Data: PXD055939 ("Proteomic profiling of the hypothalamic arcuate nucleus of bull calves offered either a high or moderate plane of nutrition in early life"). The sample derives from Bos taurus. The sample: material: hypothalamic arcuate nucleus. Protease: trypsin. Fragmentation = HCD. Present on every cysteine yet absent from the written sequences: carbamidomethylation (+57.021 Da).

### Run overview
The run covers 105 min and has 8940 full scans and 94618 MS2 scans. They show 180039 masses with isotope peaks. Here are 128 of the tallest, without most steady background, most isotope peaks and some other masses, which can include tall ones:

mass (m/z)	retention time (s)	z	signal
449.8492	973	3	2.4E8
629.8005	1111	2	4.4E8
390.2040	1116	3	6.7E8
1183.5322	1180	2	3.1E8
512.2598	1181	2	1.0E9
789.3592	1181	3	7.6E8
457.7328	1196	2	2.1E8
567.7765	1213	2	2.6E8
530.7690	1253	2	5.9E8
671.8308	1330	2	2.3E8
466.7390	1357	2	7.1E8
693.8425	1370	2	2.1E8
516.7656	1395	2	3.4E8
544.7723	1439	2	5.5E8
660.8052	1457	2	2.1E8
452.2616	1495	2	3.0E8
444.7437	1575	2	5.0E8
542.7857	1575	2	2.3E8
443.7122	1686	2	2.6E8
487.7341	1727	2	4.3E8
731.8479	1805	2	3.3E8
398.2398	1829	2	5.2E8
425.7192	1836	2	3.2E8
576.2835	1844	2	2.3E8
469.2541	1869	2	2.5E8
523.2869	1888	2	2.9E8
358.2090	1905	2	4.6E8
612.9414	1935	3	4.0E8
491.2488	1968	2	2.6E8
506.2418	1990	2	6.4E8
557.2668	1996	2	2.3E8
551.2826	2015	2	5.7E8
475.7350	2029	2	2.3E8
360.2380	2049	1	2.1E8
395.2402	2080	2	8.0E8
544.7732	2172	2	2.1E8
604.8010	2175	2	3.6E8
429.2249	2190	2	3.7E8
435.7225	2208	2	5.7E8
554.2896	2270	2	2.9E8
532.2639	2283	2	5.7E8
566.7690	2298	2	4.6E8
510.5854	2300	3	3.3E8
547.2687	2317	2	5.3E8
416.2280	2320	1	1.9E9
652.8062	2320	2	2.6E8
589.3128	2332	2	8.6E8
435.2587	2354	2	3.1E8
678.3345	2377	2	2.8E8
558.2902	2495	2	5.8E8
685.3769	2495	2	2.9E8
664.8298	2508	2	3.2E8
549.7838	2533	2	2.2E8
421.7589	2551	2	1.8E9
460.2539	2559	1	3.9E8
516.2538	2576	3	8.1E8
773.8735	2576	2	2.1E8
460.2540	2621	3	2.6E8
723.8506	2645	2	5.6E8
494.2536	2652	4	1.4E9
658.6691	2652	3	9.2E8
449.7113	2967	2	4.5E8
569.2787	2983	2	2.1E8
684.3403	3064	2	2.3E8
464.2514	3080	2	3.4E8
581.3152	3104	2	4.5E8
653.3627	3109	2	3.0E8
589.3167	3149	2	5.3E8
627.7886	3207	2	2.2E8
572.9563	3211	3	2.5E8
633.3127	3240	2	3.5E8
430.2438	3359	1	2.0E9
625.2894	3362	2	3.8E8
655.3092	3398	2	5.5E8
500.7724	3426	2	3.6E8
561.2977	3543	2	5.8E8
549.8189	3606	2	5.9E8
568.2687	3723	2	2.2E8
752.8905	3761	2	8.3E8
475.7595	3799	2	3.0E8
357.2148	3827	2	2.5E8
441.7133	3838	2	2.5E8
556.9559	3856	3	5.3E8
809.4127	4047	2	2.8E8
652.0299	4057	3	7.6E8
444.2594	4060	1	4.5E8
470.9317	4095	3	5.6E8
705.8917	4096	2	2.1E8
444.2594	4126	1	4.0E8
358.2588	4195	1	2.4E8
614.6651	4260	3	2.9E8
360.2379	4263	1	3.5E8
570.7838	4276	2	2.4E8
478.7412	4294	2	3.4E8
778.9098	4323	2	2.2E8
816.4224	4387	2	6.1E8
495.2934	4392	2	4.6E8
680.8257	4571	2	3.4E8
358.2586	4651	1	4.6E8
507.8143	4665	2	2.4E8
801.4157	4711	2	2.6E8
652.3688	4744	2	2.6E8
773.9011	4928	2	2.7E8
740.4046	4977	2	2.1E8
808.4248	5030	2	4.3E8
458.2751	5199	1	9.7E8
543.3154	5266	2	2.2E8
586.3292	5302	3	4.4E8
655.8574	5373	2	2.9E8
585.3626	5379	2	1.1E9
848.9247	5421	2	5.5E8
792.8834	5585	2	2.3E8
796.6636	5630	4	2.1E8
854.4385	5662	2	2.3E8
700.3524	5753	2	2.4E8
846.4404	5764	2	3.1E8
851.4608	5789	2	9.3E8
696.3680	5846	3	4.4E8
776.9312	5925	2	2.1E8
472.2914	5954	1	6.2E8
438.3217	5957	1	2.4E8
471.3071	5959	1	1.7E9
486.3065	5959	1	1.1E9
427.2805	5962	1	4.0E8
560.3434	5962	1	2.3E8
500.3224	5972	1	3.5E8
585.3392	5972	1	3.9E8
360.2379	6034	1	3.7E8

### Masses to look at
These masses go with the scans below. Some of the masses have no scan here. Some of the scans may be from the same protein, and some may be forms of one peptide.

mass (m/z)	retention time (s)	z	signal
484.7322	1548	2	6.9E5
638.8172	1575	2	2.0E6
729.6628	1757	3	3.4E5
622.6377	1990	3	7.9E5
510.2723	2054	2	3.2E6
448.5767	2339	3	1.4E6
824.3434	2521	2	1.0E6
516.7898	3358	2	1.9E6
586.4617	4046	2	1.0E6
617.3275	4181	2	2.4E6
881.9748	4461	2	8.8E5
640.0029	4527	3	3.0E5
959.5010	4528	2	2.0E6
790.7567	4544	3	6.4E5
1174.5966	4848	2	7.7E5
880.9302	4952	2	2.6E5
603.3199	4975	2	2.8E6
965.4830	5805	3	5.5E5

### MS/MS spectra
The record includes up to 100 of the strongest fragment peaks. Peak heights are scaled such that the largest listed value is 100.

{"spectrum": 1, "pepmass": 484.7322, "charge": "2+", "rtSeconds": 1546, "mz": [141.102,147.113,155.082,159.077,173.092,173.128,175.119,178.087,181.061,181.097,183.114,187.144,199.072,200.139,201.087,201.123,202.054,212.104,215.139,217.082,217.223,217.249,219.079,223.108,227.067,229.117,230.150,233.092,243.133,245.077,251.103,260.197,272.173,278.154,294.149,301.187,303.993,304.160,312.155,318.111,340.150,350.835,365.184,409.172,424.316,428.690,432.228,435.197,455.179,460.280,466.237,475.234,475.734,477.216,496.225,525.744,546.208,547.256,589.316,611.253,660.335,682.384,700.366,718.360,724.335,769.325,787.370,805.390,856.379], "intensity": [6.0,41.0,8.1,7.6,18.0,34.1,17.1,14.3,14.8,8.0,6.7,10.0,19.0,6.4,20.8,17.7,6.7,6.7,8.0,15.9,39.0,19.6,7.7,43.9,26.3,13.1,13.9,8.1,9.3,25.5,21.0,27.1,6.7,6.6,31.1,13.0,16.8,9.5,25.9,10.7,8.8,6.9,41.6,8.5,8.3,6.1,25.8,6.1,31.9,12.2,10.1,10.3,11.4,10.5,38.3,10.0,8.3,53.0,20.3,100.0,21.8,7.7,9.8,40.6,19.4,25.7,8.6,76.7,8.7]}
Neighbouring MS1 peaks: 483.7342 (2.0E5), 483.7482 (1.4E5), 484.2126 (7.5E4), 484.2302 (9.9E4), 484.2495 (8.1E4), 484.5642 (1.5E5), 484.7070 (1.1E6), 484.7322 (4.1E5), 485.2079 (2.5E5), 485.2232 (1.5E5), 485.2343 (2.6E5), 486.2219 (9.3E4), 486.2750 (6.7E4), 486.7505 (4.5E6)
Fragment annotation: 147.113 y1 +K, 260.197 y2 +L, 460.280 y4 +AE, 589.316 y5 +E, 718.360 y6 +E, 805.390 y7 +S, 251.103 b2 +YS, 787.370 y7-H2O, 233.092 b2-H2O, 223.108 a2, 475.734 prec-H2O++
What it could be:
  YSEEAELK: secure
Source protein: Neogenin (NEO1, F1MNL4)
Apparently also in the isolation window: EDIDMAM(ox)K [z=2] - 245.077 b2, 294.149 y2, 365.184 y3, 496.225 y4, 611.253 y5, 724.335 y6

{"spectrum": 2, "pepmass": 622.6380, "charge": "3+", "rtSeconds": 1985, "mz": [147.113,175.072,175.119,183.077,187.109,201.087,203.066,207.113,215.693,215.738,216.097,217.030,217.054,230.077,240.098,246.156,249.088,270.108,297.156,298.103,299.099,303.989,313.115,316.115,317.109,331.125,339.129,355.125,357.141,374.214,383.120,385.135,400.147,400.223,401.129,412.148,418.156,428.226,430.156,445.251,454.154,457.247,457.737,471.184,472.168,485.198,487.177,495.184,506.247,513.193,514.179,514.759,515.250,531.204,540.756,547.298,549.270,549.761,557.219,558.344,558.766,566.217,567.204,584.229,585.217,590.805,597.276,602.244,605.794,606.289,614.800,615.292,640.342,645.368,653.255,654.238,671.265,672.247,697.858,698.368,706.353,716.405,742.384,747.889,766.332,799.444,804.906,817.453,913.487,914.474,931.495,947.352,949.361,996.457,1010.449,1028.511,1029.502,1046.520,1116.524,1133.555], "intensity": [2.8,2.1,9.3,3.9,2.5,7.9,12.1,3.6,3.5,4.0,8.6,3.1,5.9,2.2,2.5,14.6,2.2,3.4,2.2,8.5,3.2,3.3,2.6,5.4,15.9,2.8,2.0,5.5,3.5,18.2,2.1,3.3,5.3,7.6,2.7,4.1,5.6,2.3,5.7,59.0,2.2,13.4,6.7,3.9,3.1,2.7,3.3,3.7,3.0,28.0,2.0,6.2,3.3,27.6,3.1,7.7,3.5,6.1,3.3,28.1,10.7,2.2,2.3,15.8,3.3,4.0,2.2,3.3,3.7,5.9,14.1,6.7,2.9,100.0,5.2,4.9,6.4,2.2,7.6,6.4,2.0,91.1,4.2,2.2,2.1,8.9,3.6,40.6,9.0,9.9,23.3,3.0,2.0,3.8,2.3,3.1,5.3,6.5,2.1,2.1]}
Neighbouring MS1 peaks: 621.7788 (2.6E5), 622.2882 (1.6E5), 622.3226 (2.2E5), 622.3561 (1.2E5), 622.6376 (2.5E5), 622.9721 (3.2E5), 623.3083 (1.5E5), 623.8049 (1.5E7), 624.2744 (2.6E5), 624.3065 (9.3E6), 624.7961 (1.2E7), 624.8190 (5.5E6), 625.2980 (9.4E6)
Fragment annotation: 147.113 y1 +K, 547.298 y10++, 590.805 y11++ +S, 640.342 y12++ +V, 697.858 y13++ +D, 804.906 y15++ +DV, 240.098 b2-H2O, 355.125 b3-H2O, 766.332 b14-H2O++
What it could be:
  EQDVDVSSHSHTINGLK: probable
Source protein: Neogenin (NEO1, F1MNL4)

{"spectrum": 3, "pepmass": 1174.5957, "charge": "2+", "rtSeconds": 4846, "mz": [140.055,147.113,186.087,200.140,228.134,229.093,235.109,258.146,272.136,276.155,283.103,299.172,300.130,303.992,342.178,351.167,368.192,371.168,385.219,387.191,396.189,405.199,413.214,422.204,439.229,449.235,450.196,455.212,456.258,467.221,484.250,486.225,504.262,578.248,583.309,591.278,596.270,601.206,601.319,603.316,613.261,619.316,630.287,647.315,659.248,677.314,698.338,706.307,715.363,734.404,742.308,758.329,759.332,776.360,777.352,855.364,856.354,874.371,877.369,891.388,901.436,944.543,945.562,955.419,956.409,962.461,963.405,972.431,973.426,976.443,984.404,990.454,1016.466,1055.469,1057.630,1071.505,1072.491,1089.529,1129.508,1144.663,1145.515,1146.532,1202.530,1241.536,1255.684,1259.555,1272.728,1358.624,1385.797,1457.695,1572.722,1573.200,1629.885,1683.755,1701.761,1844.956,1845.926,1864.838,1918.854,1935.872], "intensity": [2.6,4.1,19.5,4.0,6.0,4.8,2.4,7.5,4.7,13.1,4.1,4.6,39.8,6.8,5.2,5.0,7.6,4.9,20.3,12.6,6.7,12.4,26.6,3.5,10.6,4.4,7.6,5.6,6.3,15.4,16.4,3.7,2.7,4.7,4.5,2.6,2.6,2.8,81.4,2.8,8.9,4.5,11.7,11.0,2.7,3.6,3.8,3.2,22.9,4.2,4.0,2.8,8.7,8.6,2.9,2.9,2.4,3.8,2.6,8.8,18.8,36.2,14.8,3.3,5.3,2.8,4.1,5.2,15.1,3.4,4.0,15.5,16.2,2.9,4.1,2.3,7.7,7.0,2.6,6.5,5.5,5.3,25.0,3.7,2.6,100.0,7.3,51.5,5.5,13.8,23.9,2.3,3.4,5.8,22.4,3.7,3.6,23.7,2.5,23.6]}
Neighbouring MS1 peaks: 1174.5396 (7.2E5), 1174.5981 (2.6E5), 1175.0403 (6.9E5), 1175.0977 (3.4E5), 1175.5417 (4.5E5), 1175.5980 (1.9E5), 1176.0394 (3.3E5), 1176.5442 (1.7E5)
Fragment annotation: 147.113 y1 +K, 449.235 y5, 734.404 y8 +TAI, 944.543 y10 +PI, 1057.630 y11 +I, 1144.663 y12 +S, 1272.728 y13 +Q, 1385.797 y14 +I, 1844.956 y18, 963.405 b9, 200.140 y2-H2O, 258.146 y3-NH3, 1255.684 y13-NH3, 486.225 b5-H2O
What it could be:
  TDSTVSENEIQSIPITAISSGAK: probable
Source protein: Aminoacyl tRNA synthetase complex interacting multifunctional protein 1 (AIMP1, Q3ZBX5)
Apparently also in the isolation window: ANNIAYEDVVGGEDWNPVEEK [z=2] - 186.087 b2, 276.155 y2, 300.130 b3, 405.199 y3, 413.214 b4, 484.250 b5, 601.319 y5, 647.315 b6, 715.363 y6, 776.360 b7, 891.388 b8, 990.454 b9, 1016.466 y8, 1089.529 b10, 1145.515 y9, 1202.530 y10, 1259.555 y11, 1358.624 y12, 1457.695 y13, 1572.722 y14, 1701.761 y15, 1864.838 y16, 1935.872 y17

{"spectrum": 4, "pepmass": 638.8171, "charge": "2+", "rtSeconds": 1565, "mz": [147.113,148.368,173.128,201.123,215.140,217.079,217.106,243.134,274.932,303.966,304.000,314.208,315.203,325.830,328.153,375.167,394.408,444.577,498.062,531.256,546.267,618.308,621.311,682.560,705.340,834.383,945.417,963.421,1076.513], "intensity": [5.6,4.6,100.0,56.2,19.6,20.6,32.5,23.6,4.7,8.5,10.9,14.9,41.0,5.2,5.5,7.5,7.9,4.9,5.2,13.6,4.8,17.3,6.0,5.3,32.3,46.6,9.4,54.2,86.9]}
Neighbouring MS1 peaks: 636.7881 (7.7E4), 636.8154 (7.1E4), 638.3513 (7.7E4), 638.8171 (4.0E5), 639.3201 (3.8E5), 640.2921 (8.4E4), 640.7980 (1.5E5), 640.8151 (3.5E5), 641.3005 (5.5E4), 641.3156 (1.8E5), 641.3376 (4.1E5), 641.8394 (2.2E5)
Fragment annotation: 147.113 y1 +K, 315.203 y3 +PA, 618.308 y6 +SSE, 705.340 y7 +S, 834.383 y8 +E, 963.421 y9 +E, 1076.513 y10 +L, 201.123 b2 +TV, 314.208 b3 +L, 945.417 y9-H2O, 173.128 a2, 215.140 int(LE-CO), 243.134 int(LE)
What it could be:
  TVLEESSSEPAK: secure
Source protein: Proenkephalin-B (PDYN, A0A3Q1MCT6)

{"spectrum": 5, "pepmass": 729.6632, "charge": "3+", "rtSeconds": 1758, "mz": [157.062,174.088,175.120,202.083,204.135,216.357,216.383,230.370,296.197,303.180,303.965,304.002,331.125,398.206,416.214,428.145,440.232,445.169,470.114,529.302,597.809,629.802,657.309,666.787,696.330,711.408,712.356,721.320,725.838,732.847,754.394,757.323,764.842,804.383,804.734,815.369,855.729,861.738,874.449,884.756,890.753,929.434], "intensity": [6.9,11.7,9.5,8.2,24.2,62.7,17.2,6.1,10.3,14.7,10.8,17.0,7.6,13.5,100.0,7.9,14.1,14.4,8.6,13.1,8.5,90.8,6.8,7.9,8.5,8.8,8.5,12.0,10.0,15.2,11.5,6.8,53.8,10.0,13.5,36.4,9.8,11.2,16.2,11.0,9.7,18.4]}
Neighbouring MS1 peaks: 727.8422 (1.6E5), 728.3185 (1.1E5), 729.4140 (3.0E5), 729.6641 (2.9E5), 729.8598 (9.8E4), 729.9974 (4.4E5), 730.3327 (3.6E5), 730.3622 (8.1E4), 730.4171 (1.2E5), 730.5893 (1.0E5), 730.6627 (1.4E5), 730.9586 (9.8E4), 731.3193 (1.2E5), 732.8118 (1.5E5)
Fragment annotation: 175.120 y1 +R, 303.180 y2 +Q, 440.232 y3 +H, 754.394 y6 +SNI, 666.787 y11++, 764.842 y13++ +PV, 815.369 y14++ +T, 929.434 y16++ +DI, 202.083 b2 +NS, 445.169 b4 +QD, 732.847 y13-CH4SO++, 428.145 b4-NH3, 174.088 a2, 331.125 int(SQD)
What it could be:
  NSQDITPVDNSM(ox)DSNIHQR: secure
Source protein: Neogenin (NEO1, F1MNL4)

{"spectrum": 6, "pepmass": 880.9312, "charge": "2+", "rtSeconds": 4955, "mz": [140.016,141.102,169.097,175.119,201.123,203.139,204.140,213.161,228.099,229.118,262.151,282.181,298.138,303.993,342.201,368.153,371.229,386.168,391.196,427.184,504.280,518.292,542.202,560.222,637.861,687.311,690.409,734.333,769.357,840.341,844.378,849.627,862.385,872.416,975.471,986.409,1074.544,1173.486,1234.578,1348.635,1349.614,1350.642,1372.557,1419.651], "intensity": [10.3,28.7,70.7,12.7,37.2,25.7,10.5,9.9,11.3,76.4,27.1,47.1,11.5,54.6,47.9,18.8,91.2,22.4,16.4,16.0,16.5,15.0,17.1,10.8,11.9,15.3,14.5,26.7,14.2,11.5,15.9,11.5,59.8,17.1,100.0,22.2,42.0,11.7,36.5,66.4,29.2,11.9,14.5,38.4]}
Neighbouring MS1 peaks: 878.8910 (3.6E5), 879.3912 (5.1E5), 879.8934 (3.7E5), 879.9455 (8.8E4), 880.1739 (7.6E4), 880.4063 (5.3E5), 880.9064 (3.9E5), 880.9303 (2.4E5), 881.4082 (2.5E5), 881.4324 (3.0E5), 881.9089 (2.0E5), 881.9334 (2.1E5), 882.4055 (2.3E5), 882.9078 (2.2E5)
Fragment annotation: 175.119 y1 +R, 262.151 y2 +S, 391.196 y3 +E, 504.280 y4 +L, 734.333 y6 +DD, 862.385 y7 +Q, 975.471 y8 +I, 1074.544 y9 +V, 1234.578 y10 +C, 1348.635 y11 +N, 1419.651 y12 +A, 229.118 b2 +DL, 342.201 b3 +L, 687.311 b6 +ANC, 844.378 y7-H2O, 769.357 b7-NH3, 201.123 a2, 872.416 prec-NH3++, 213.161 int(VI)
What it could be:
  DLLANCVIQDDLESR: secure
Source protein: Acyl-coenzyme A thioesterase 11 (ACOT11, A0A3Q1M171)

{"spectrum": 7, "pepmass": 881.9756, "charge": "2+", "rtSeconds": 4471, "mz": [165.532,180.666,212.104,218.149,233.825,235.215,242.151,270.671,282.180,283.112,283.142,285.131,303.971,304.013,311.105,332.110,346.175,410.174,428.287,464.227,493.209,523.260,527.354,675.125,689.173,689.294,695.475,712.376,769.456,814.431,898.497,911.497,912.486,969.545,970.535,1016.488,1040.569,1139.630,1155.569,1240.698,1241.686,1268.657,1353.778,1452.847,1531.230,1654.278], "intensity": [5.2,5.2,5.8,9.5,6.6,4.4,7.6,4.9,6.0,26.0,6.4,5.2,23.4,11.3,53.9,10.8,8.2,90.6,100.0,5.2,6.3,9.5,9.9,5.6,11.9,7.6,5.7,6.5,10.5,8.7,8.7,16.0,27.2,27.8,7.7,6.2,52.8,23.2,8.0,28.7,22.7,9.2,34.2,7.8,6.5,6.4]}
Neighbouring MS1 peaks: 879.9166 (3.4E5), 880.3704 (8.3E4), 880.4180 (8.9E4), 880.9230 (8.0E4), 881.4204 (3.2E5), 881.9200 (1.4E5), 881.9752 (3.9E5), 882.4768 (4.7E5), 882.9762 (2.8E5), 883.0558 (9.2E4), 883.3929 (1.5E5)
Fragment annotation: 218.149 y2 +AK, 428.287 y4 +PL, 527.354 y5 +V, 769.456 y7 +NQ, 898.497 y8 +E, 969.545 y9 +A, 1040.569 y10 +A, 1139.630 y11 +V, 1240.698 y12 +T, 1353.778 y13 +L, 1452.847 y14 +V, 311.105 b2 +M(ox)Y, 410.174 b3 +V, 523.260 b4 +L, 346.175 b3-CH4SO, 283.112 a2, 242.151 int(VAA), 282.180 int(PLA)
What it could be:
  M(ox)YVLTVAAENQVPLAK: secure
Source protein: Cadherin-2 (CDH2, P19534)

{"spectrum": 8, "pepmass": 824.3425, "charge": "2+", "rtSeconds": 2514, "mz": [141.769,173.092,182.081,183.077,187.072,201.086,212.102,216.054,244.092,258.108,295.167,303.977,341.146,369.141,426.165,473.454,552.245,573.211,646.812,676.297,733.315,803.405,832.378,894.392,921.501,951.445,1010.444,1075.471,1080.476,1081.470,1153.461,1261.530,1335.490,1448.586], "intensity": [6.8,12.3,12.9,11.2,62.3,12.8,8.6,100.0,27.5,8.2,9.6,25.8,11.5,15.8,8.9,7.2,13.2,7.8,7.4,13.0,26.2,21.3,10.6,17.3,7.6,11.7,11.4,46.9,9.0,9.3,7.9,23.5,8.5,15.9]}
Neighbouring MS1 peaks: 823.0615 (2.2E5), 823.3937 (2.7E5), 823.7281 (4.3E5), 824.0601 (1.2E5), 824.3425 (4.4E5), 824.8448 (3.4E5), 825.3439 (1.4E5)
Fragment annotation: 182.081 y1 +Y, 295.167 y2 +L, 676.297 y5 +HED, 733.315 y6 +G, 832.378 y7 +V, 1075.471 y10 +GGE, 1261.530 y12 +GE, 201.086 b2 +EA, 258.108 b3 +G, 573.211 b6 +EGE, 183.077 b2-H2O, 369.141 b4-H2O, 426.165 b5-H2O, 1335.490 b14-H2O, 1448.586 b15-H2O, 173.092 a2, 187.072 int(GE), 244.092 int(GEG)
What it could be:
  EAGEGEGGEVGHEDLY: secure
Source protein: Proenkephalin-B (PDYN, A0A3Q1MCT6)

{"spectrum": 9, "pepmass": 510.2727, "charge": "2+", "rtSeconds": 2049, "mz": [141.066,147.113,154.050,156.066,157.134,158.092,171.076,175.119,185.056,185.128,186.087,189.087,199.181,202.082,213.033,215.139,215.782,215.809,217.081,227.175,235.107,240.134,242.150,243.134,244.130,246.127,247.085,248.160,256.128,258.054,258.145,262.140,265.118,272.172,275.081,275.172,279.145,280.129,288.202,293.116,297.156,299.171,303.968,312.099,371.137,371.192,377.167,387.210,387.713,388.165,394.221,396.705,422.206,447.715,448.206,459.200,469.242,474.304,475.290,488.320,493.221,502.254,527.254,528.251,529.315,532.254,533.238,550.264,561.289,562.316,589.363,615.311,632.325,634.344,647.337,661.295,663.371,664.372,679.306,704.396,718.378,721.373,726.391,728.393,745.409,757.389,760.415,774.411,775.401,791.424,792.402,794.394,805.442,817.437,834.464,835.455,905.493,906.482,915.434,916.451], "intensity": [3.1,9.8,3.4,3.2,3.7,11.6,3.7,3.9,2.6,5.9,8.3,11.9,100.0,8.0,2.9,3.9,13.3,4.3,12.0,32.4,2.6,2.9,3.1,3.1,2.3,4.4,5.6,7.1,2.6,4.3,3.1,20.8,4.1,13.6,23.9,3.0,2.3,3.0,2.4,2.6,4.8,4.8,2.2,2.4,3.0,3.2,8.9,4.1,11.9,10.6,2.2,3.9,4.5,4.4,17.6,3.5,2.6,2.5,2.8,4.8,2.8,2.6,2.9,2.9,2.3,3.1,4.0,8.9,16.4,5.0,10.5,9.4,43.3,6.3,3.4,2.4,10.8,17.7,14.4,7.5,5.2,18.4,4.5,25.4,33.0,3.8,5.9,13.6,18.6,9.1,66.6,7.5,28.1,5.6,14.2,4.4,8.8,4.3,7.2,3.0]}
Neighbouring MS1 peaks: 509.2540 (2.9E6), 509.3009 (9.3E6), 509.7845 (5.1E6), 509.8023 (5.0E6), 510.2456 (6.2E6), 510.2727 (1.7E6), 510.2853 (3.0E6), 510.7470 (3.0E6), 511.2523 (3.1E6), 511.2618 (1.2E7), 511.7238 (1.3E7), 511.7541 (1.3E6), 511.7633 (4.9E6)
Fragment annotation: 147.113 y1 +K, 634.344 y6, 721.373 y7 +S, 834.464 y8 +L, 905.493 y9 +A, 186.087 b2 +NA, 299.171 b3 +L, 258.145 y2-H2O, 817.437 y8-NH3, 158.092 a2
What it could be:
  NALSSSLAEK: probable
Source protein: Proenkephalin-B (PDYN, A0A3Q1MCT6)

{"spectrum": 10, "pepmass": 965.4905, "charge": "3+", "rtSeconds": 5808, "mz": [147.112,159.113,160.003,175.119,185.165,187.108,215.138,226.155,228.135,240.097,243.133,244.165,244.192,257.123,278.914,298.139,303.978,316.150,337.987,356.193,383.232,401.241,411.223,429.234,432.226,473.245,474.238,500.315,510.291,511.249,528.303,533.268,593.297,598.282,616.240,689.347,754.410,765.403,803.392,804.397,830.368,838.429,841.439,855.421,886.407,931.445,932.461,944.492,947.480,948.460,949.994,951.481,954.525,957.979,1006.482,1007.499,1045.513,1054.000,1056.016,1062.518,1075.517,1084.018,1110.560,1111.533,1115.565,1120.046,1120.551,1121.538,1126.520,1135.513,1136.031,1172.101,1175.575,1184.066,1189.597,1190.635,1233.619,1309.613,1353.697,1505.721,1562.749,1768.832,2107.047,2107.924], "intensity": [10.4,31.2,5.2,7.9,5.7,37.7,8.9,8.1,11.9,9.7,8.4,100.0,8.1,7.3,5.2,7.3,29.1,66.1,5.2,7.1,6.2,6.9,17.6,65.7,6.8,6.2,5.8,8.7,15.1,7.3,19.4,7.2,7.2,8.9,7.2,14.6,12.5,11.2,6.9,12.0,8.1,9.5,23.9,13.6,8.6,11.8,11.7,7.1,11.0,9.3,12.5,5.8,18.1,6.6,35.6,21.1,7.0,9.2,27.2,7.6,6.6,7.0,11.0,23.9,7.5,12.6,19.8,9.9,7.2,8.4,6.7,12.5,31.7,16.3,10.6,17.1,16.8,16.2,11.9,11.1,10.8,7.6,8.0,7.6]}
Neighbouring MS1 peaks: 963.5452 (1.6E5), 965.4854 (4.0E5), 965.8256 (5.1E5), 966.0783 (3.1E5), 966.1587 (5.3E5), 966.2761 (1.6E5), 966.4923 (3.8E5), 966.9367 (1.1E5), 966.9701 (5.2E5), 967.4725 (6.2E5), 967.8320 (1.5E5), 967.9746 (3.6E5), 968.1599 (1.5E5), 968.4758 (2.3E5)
Fragment annotation: 147.112 y1 +K, 244.165 y2 +P, 754.410 y8, 841.439 y9 +S, 954.525 y10 +I, 1006.482 y19++, 1056.016 y20++ +V, 1120.046 y21++ +Q, 1184.066 y22++ +Q, 1233.619 y23++ +V, 187.108 b2 +SV, 316.150 b3 +E, 429.234 b4 +L, 528.303 b5 +V, 226.155 y2-H2O, 1111.533 y21-NH3++, 298.139 b3-H2O, 411.223 b4-H2O, 510.291 b5-H2O, 1062.518 b19-NH3++, 159.113 a2, 401.241 a4, 215.138 int(EL-CO), 228.135 int(VQ), 243.133 int(EL), 257.123 int(QQ), 356.193 int(VQQ), 511.249 int(PALGGD), 1120.551 y21++ M+1
What it could be:
  SVELVQQVDEDDAIYHVISPALGGDPK: secure
Source protein: Acyl-coenzyme A thioesterase 11 (ACOT11, A0A3Q1M171)

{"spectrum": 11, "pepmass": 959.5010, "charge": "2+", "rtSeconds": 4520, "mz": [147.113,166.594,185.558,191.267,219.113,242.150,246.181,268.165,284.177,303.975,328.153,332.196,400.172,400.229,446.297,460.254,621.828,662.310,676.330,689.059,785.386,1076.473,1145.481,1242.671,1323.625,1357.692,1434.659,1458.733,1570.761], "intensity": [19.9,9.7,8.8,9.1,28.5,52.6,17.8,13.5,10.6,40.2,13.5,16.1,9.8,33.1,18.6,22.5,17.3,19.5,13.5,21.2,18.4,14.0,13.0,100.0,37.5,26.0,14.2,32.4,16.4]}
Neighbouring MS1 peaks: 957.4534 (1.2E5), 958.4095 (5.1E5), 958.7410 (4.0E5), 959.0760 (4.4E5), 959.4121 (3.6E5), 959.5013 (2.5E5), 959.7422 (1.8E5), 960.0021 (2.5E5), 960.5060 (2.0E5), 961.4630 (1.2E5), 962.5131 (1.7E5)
Fragment annotation: 147.113 y1 +K, 246.181 y2 +V, 446.297 y4 +TV, 1242.671 y12, 621.828 y12++, 1357.692 y13 +D, 1458.733 y14 +T, 219.113 b2 +FA, 332.196 b3 +I, 460.254 b4 +Q, 676.330 b6 +TD, 785.386 y15-NH3++, 242.150 int(IQ)
What it could be:
  FAIQTDPNSNDGLVTVVK: probable
Source protein: Cadherin-2 (CDH2, P19534)

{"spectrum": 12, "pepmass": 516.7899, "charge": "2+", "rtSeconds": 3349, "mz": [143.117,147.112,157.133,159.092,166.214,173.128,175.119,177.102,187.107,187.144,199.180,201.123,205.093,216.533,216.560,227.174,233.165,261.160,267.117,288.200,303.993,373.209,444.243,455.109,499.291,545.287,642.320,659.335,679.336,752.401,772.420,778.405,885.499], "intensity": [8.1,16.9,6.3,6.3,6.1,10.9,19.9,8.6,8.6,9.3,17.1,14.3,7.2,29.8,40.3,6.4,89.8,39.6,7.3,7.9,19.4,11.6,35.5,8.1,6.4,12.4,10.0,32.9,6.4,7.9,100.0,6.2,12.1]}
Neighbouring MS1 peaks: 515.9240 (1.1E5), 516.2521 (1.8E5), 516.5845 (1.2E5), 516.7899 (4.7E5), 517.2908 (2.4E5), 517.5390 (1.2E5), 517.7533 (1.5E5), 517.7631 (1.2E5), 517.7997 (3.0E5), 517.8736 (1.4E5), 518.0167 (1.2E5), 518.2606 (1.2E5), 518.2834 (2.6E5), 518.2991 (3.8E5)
Fragment annotation: 147.112 y1 +K, 444.243 y4 +PAE, 545.287 y5 +T, 659.335 y6 +N, 772.420 y7 +L, 885.499 y8 +L, 261.160 b2 +FL, 233.165 a2, 199.180 int(LL-CO), 227.174 int(LL)
What it could be:
  FLLNTPAEK: secure
Source protein: Proenkephalin-B (PDYN, A0A3Q1MCT6)

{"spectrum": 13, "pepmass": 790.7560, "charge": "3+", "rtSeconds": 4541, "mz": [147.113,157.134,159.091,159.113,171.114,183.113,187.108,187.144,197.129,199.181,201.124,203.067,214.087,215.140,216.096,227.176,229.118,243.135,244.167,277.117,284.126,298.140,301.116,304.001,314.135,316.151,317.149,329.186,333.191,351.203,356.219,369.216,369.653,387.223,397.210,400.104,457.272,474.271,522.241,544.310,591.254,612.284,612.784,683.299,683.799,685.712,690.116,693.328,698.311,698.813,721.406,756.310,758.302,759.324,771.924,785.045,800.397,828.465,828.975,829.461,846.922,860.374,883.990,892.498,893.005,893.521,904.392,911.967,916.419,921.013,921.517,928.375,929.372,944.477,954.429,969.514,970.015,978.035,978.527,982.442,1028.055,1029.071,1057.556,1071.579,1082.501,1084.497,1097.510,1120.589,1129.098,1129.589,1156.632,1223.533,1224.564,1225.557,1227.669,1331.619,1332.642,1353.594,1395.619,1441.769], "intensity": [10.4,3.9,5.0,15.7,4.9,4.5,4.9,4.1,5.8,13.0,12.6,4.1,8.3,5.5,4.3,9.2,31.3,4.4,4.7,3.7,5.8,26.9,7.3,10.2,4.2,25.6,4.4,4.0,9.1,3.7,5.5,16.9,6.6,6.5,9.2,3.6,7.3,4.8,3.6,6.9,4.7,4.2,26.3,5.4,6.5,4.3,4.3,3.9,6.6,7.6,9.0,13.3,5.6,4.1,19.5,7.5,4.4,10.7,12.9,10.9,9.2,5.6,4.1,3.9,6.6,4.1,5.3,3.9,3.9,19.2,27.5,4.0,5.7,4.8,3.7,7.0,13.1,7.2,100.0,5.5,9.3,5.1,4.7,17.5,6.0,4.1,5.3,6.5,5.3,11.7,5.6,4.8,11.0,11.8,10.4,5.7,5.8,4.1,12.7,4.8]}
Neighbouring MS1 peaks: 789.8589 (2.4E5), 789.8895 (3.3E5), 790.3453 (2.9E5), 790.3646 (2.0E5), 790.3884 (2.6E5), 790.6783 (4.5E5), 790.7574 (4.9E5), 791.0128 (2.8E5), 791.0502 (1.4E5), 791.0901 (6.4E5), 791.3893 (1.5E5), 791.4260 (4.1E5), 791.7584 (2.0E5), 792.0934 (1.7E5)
Fragment annotation: 147.113 y1 +K, 457.272 y4 +PNV, 544.310 y5 +S, 829.461 y7 +RE, 944.477 y8 +D, 1057.556 y9 +L, 1156.632 y10 +V, 1227.669 y11 +A, 721.406 y13++ +TI, 771.924 y14++ +T, 828.465 y15++ +I, 892.498 y16++ +Q, 921.013 y17++ +G, 978.527 y18++ +N(deam), 1028.055 y19++ +V, 685.712 y19+++, 1071.579 y20++ +S, 1129.098 y21++ +D, 229.118 b2 +ID, 316.151 b3 +S, 883.990 y16-NH3++, 969.514 y18-H2O++, 970.015 y18-NH3++, 1120.589 y21-NH3++, 298.140 b3-H2O, 397.210 b4-H2O, 698.311 b7-NH3, 201.124 a2, 159.113 int(SV-CO), 171.114 int(AV), 187.108 int(SV), 187.144 int(IT-CO), 197.129 int(IT-H2O), 203.067 int(DS), 215.140 int(IT), 301.116 int(N(deam)GQ), 314.135 int(ESP), 387.223 int(TTIA), 893.005 y16++ M+1, 921.517 y17++ M+1
What it could be:
  IDSVN(deam)GQITTIAVLDRESPNVK: secure
Source protein: Cadherin-2 (CDH2, P19534)

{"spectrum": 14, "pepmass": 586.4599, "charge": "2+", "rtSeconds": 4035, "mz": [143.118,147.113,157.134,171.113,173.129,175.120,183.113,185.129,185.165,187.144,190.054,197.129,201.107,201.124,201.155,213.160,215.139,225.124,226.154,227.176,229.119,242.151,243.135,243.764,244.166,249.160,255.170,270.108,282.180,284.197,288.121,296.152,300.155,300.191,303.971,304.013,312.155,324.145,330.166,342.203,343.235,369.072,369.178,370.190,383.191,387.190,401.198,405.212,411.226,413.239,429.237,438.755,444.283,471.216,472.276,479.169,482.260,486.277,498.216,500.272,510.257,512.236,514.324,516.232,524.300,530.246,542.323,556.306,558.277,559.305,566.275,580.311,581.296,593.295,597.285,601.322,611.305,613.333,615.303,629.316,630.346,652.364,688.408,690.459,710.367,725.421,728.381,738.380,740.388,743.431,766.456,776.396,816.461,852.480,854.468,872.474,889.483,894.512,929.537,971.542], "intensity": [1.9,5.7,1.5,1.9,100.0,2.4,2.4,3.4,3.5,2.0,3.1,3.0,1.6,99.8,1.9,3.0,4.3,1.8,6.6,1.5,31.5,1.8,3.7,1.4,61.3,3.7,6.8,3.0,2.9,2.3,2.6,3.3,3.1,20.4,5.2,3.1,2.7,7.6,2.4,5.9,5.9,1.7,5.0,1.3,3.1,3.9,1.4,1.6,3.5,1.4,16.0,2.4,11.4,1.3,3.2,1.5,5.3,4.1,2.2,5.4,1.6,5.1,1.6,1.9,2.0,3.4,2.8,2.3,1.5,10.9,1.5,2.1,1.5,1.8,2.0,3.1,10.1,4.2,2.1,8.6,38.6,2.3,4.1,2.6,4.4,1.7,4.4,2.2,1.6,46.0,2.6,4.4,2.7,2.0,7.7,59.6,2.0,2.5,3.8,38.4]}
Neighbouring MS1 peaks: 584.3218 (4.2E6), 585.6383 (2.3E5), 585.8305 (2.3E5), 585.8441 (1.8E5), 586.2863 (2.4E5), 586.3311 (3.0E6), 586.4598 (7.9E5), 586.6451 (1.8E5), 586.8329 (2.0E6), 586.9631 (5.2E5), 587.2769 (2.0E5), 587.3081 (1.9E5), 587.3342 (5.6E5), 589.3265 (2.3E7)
Fragment annotation: no assignments
What it could be: no confident match
Several fragments fit a peptide of similar m/z: SLVEIADTVPK [z=2] - 147.113 y1, 201.124 b2, 244.166 y2, 300.191 b3, 343.235 y3, 429.237 b4, 444.283 y4, 559.305 y5, 630.346 y6, 728.381 b7, 743.431 y7, 872.474 y8, 971.542 y9

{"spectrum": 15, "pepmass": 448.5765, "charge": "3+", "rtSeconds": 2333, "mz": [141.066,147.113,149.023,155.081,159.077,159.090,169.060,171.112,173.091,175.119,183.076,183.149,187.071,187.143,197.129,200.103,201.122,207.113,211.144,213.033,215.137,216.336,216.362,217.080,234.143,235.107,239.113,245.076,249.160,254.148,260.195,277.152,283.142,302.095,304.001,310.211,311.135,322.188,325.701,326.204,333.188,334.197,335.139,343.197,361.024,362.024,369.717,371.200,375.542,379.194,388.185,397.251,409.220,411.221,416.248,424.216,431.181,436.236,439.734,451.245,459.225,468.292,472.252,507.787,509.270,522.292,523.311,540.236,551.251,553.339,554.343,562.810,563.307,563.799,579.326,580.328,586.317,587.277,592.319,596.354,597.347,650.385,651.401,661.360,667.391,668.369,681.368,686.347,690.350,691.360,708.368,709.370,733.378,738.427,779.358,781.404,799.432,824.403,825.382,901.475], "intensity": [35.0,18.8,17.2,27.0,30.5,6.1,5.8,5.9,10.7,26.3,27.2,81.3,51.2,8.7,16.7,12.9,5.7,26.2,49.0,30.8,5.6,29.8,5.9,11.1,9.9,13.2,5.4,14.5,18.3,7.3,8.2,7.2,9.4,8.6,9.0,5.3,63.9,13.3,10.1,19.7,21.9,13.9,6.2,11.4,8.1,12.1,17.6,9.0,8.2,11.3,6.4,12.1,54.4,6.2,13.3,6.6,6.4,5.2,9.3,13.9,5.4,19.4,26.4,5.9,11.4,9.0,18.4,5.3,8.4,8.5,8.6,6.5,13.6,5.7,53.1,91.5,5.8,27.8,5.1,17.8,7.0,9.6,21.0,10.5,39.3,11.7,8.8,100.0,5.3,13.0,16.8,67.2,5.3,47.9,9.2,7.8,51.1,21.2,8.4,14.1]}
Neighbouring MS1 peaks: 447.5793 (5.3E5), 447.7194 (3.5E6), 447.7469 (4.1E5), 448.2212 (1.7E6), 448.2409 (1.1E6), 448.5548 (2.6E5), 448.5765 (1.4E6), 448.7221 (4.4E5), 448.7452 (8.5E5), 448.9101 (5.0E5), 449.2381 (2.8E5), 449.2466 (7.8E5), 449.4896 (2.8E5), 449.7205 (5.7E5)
Fragment annotation: 147.113 y1 +K, 260.195 y2 +L, 397.251 y3 +H, 468.292 y4 +A, 596.354 y5 +Q, 667.391 y6 +A, 334.197 y6++, 738.427 y7 +A, 369.717 y7++, 901.475 y8 +Y, 451.245 y8++, 507.787 y9++ +L, 579.326 y5-NH3, 563.307 y10-NH3++, 183.076 b2-H2O, 311.135 b3-H2O, 424.216 b4-H2O, 587.277 b5-H2O, 173.091 a2, 322.188 int(AHL), 580.328 y5-NH3 M+1
What it could be:
  EAQLYAAQAHLK via the M+1 peak: probable
Source protein: Nuclear autoantigenic sperm protein (NASP, Q2T9P4)

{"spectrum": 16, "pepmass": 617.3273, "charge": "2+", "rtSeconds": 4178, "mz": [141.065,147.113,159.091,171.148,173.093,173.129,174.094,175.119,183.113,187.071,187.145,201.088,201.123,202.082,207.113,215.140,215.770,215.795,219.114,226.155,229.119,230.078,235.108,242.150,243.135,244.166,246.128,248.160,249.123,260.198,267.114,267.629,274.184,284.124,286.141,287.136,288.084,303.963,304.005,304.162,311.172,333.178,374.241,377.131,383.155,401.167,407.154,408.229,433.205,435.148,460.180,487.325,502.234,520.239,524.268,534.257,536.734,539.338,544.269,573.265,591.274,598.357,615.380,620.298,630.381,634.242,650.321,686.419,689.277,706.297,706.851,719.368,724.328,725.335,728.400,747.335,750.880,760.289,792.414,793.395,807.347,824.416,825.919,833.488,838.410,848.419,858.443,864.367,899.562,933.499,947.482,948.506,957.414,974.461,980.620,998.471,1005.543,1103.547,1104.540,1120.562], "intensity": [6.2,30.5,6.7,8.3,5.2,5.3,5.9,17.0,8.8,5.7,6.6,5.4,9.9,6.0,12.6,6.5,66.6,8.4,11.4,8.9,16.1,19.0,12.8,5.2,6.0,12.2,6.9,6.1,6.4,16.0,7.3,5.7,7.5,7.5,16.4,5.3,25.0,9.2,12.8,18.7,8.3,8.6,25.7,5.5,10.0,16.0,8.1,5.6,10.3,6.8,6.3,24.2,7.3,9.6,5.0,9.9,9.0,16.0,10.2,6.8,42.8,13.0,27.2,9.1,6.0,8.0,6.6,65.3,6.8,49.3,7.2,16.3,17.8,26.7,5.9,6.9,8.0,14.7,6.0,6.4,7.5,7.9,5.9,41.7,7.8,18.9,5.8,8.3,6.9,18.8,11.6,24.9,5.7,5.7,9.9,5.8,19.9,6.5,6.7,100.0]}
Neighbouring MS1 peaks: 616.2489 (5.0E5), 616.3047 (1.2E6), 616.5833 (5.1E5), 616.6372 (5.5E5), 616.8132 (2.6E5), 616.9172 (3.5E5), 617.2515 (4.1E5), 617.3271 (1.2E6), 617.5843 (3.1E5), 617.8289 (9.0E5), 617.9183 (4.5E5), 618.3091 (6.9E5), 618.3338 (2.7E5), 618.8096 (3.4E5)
Fragment annotation: 147.113 y1 +K, 260.198 y2 +L, 374.241 y3 +N, 487.325 y4 +L, 615.380 y5 +Q, 686.419 y6 +A, 833.488 y7 +F, 948.506 y8 +D, 1005.543 y9 +G, 1120.562 y10 +N(deam), 229.119 b2 +LN(deam), 286.141 b3 +G, 401.167 b4 +D, 747.335 b7 +FAQ, 974.461 b9 +LN, 598.357 y5-NH3, 1103.547 y10-NH3, 383.155 b4-H2O, 201.123 a2, 288.084 int(N(deam)GD), 1104.540 y10-NH3 M+1
What it could be:
  LN(deam)GDFAQLNLK: secure
Source protein: Cadherin-2 (CDH2, P19534)

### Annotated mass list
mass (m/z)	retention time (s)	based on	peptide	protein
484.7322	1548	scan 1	YSEEAELK	NEO1
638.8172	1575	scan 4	TVLEESSSEPAK	PDYN
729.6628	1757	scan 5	NSQDITPVDNSM(ox)DSNIHQR	NEO1
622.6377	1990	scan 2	EQDVDVSSHSHTINGLK	NEO1
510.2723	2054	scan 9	NALSSSLAEK	PDYN
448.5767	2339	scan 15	EAQLYAAQAHLK via the M+1 peak	NASP
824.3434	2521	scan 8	EAGEGEGGEVGHEDLY	PDYN
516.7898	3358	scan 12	FLLNTPAEK	PDYN
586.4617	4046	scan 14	not assigned	-
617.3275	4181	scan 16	LN(deam)GDFAQLNLK	CDH2
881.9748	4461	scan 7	M(ox)YVLTVAAENQVPLAK	CDH2
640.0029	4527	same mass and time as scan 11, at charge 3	FAIQTDPNSNDGLVTVVK	CDH2
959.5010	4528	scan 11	FAIQTDPNSNDGLVTVVK	CDH2
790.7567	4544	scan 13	IDSVN(deam)GQITTIAVLDRESPNVK	CDH2
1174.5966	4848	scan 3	TDSTVSENEIQSIPITAISSGAK	AIMP1
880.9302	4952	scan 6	DLLANCVIQDDLESR	ACOT11
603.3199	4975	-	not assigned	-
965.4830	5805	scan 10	SVELVQQVDEDDAIYHVISPALGGDPK	ACOT11

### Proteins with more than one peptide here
- Scans 1, 2 and 5: 3 peptides of Neogenin (NEO1, F1MNL4). These scans cover residues 230-237, 583-599 and 1192-1210 of its 1460 residues.
- Scans 4, 8, 9 and 12: 4 peptides of Proenkephalin-B (PDYN, A0A3Q1MCT6). These scans cover residues 96-107, 121-139 and 203-218 of its 268 residues.
- Scans 6 and 10: 2 peptides of Acyl-coenzyme A thioesterase 11 (ACOT11, A0A3Q1M171). These scans cover residues 220-234 and 485-511 of its 621 residues.
- Scans 7, 11, 13 and 16: 4 peptides of Cadherin-2 (CDH2, P19534). These scans cover residues 431-448, 457-472, 546-567 and 657-667 of its 906 residues.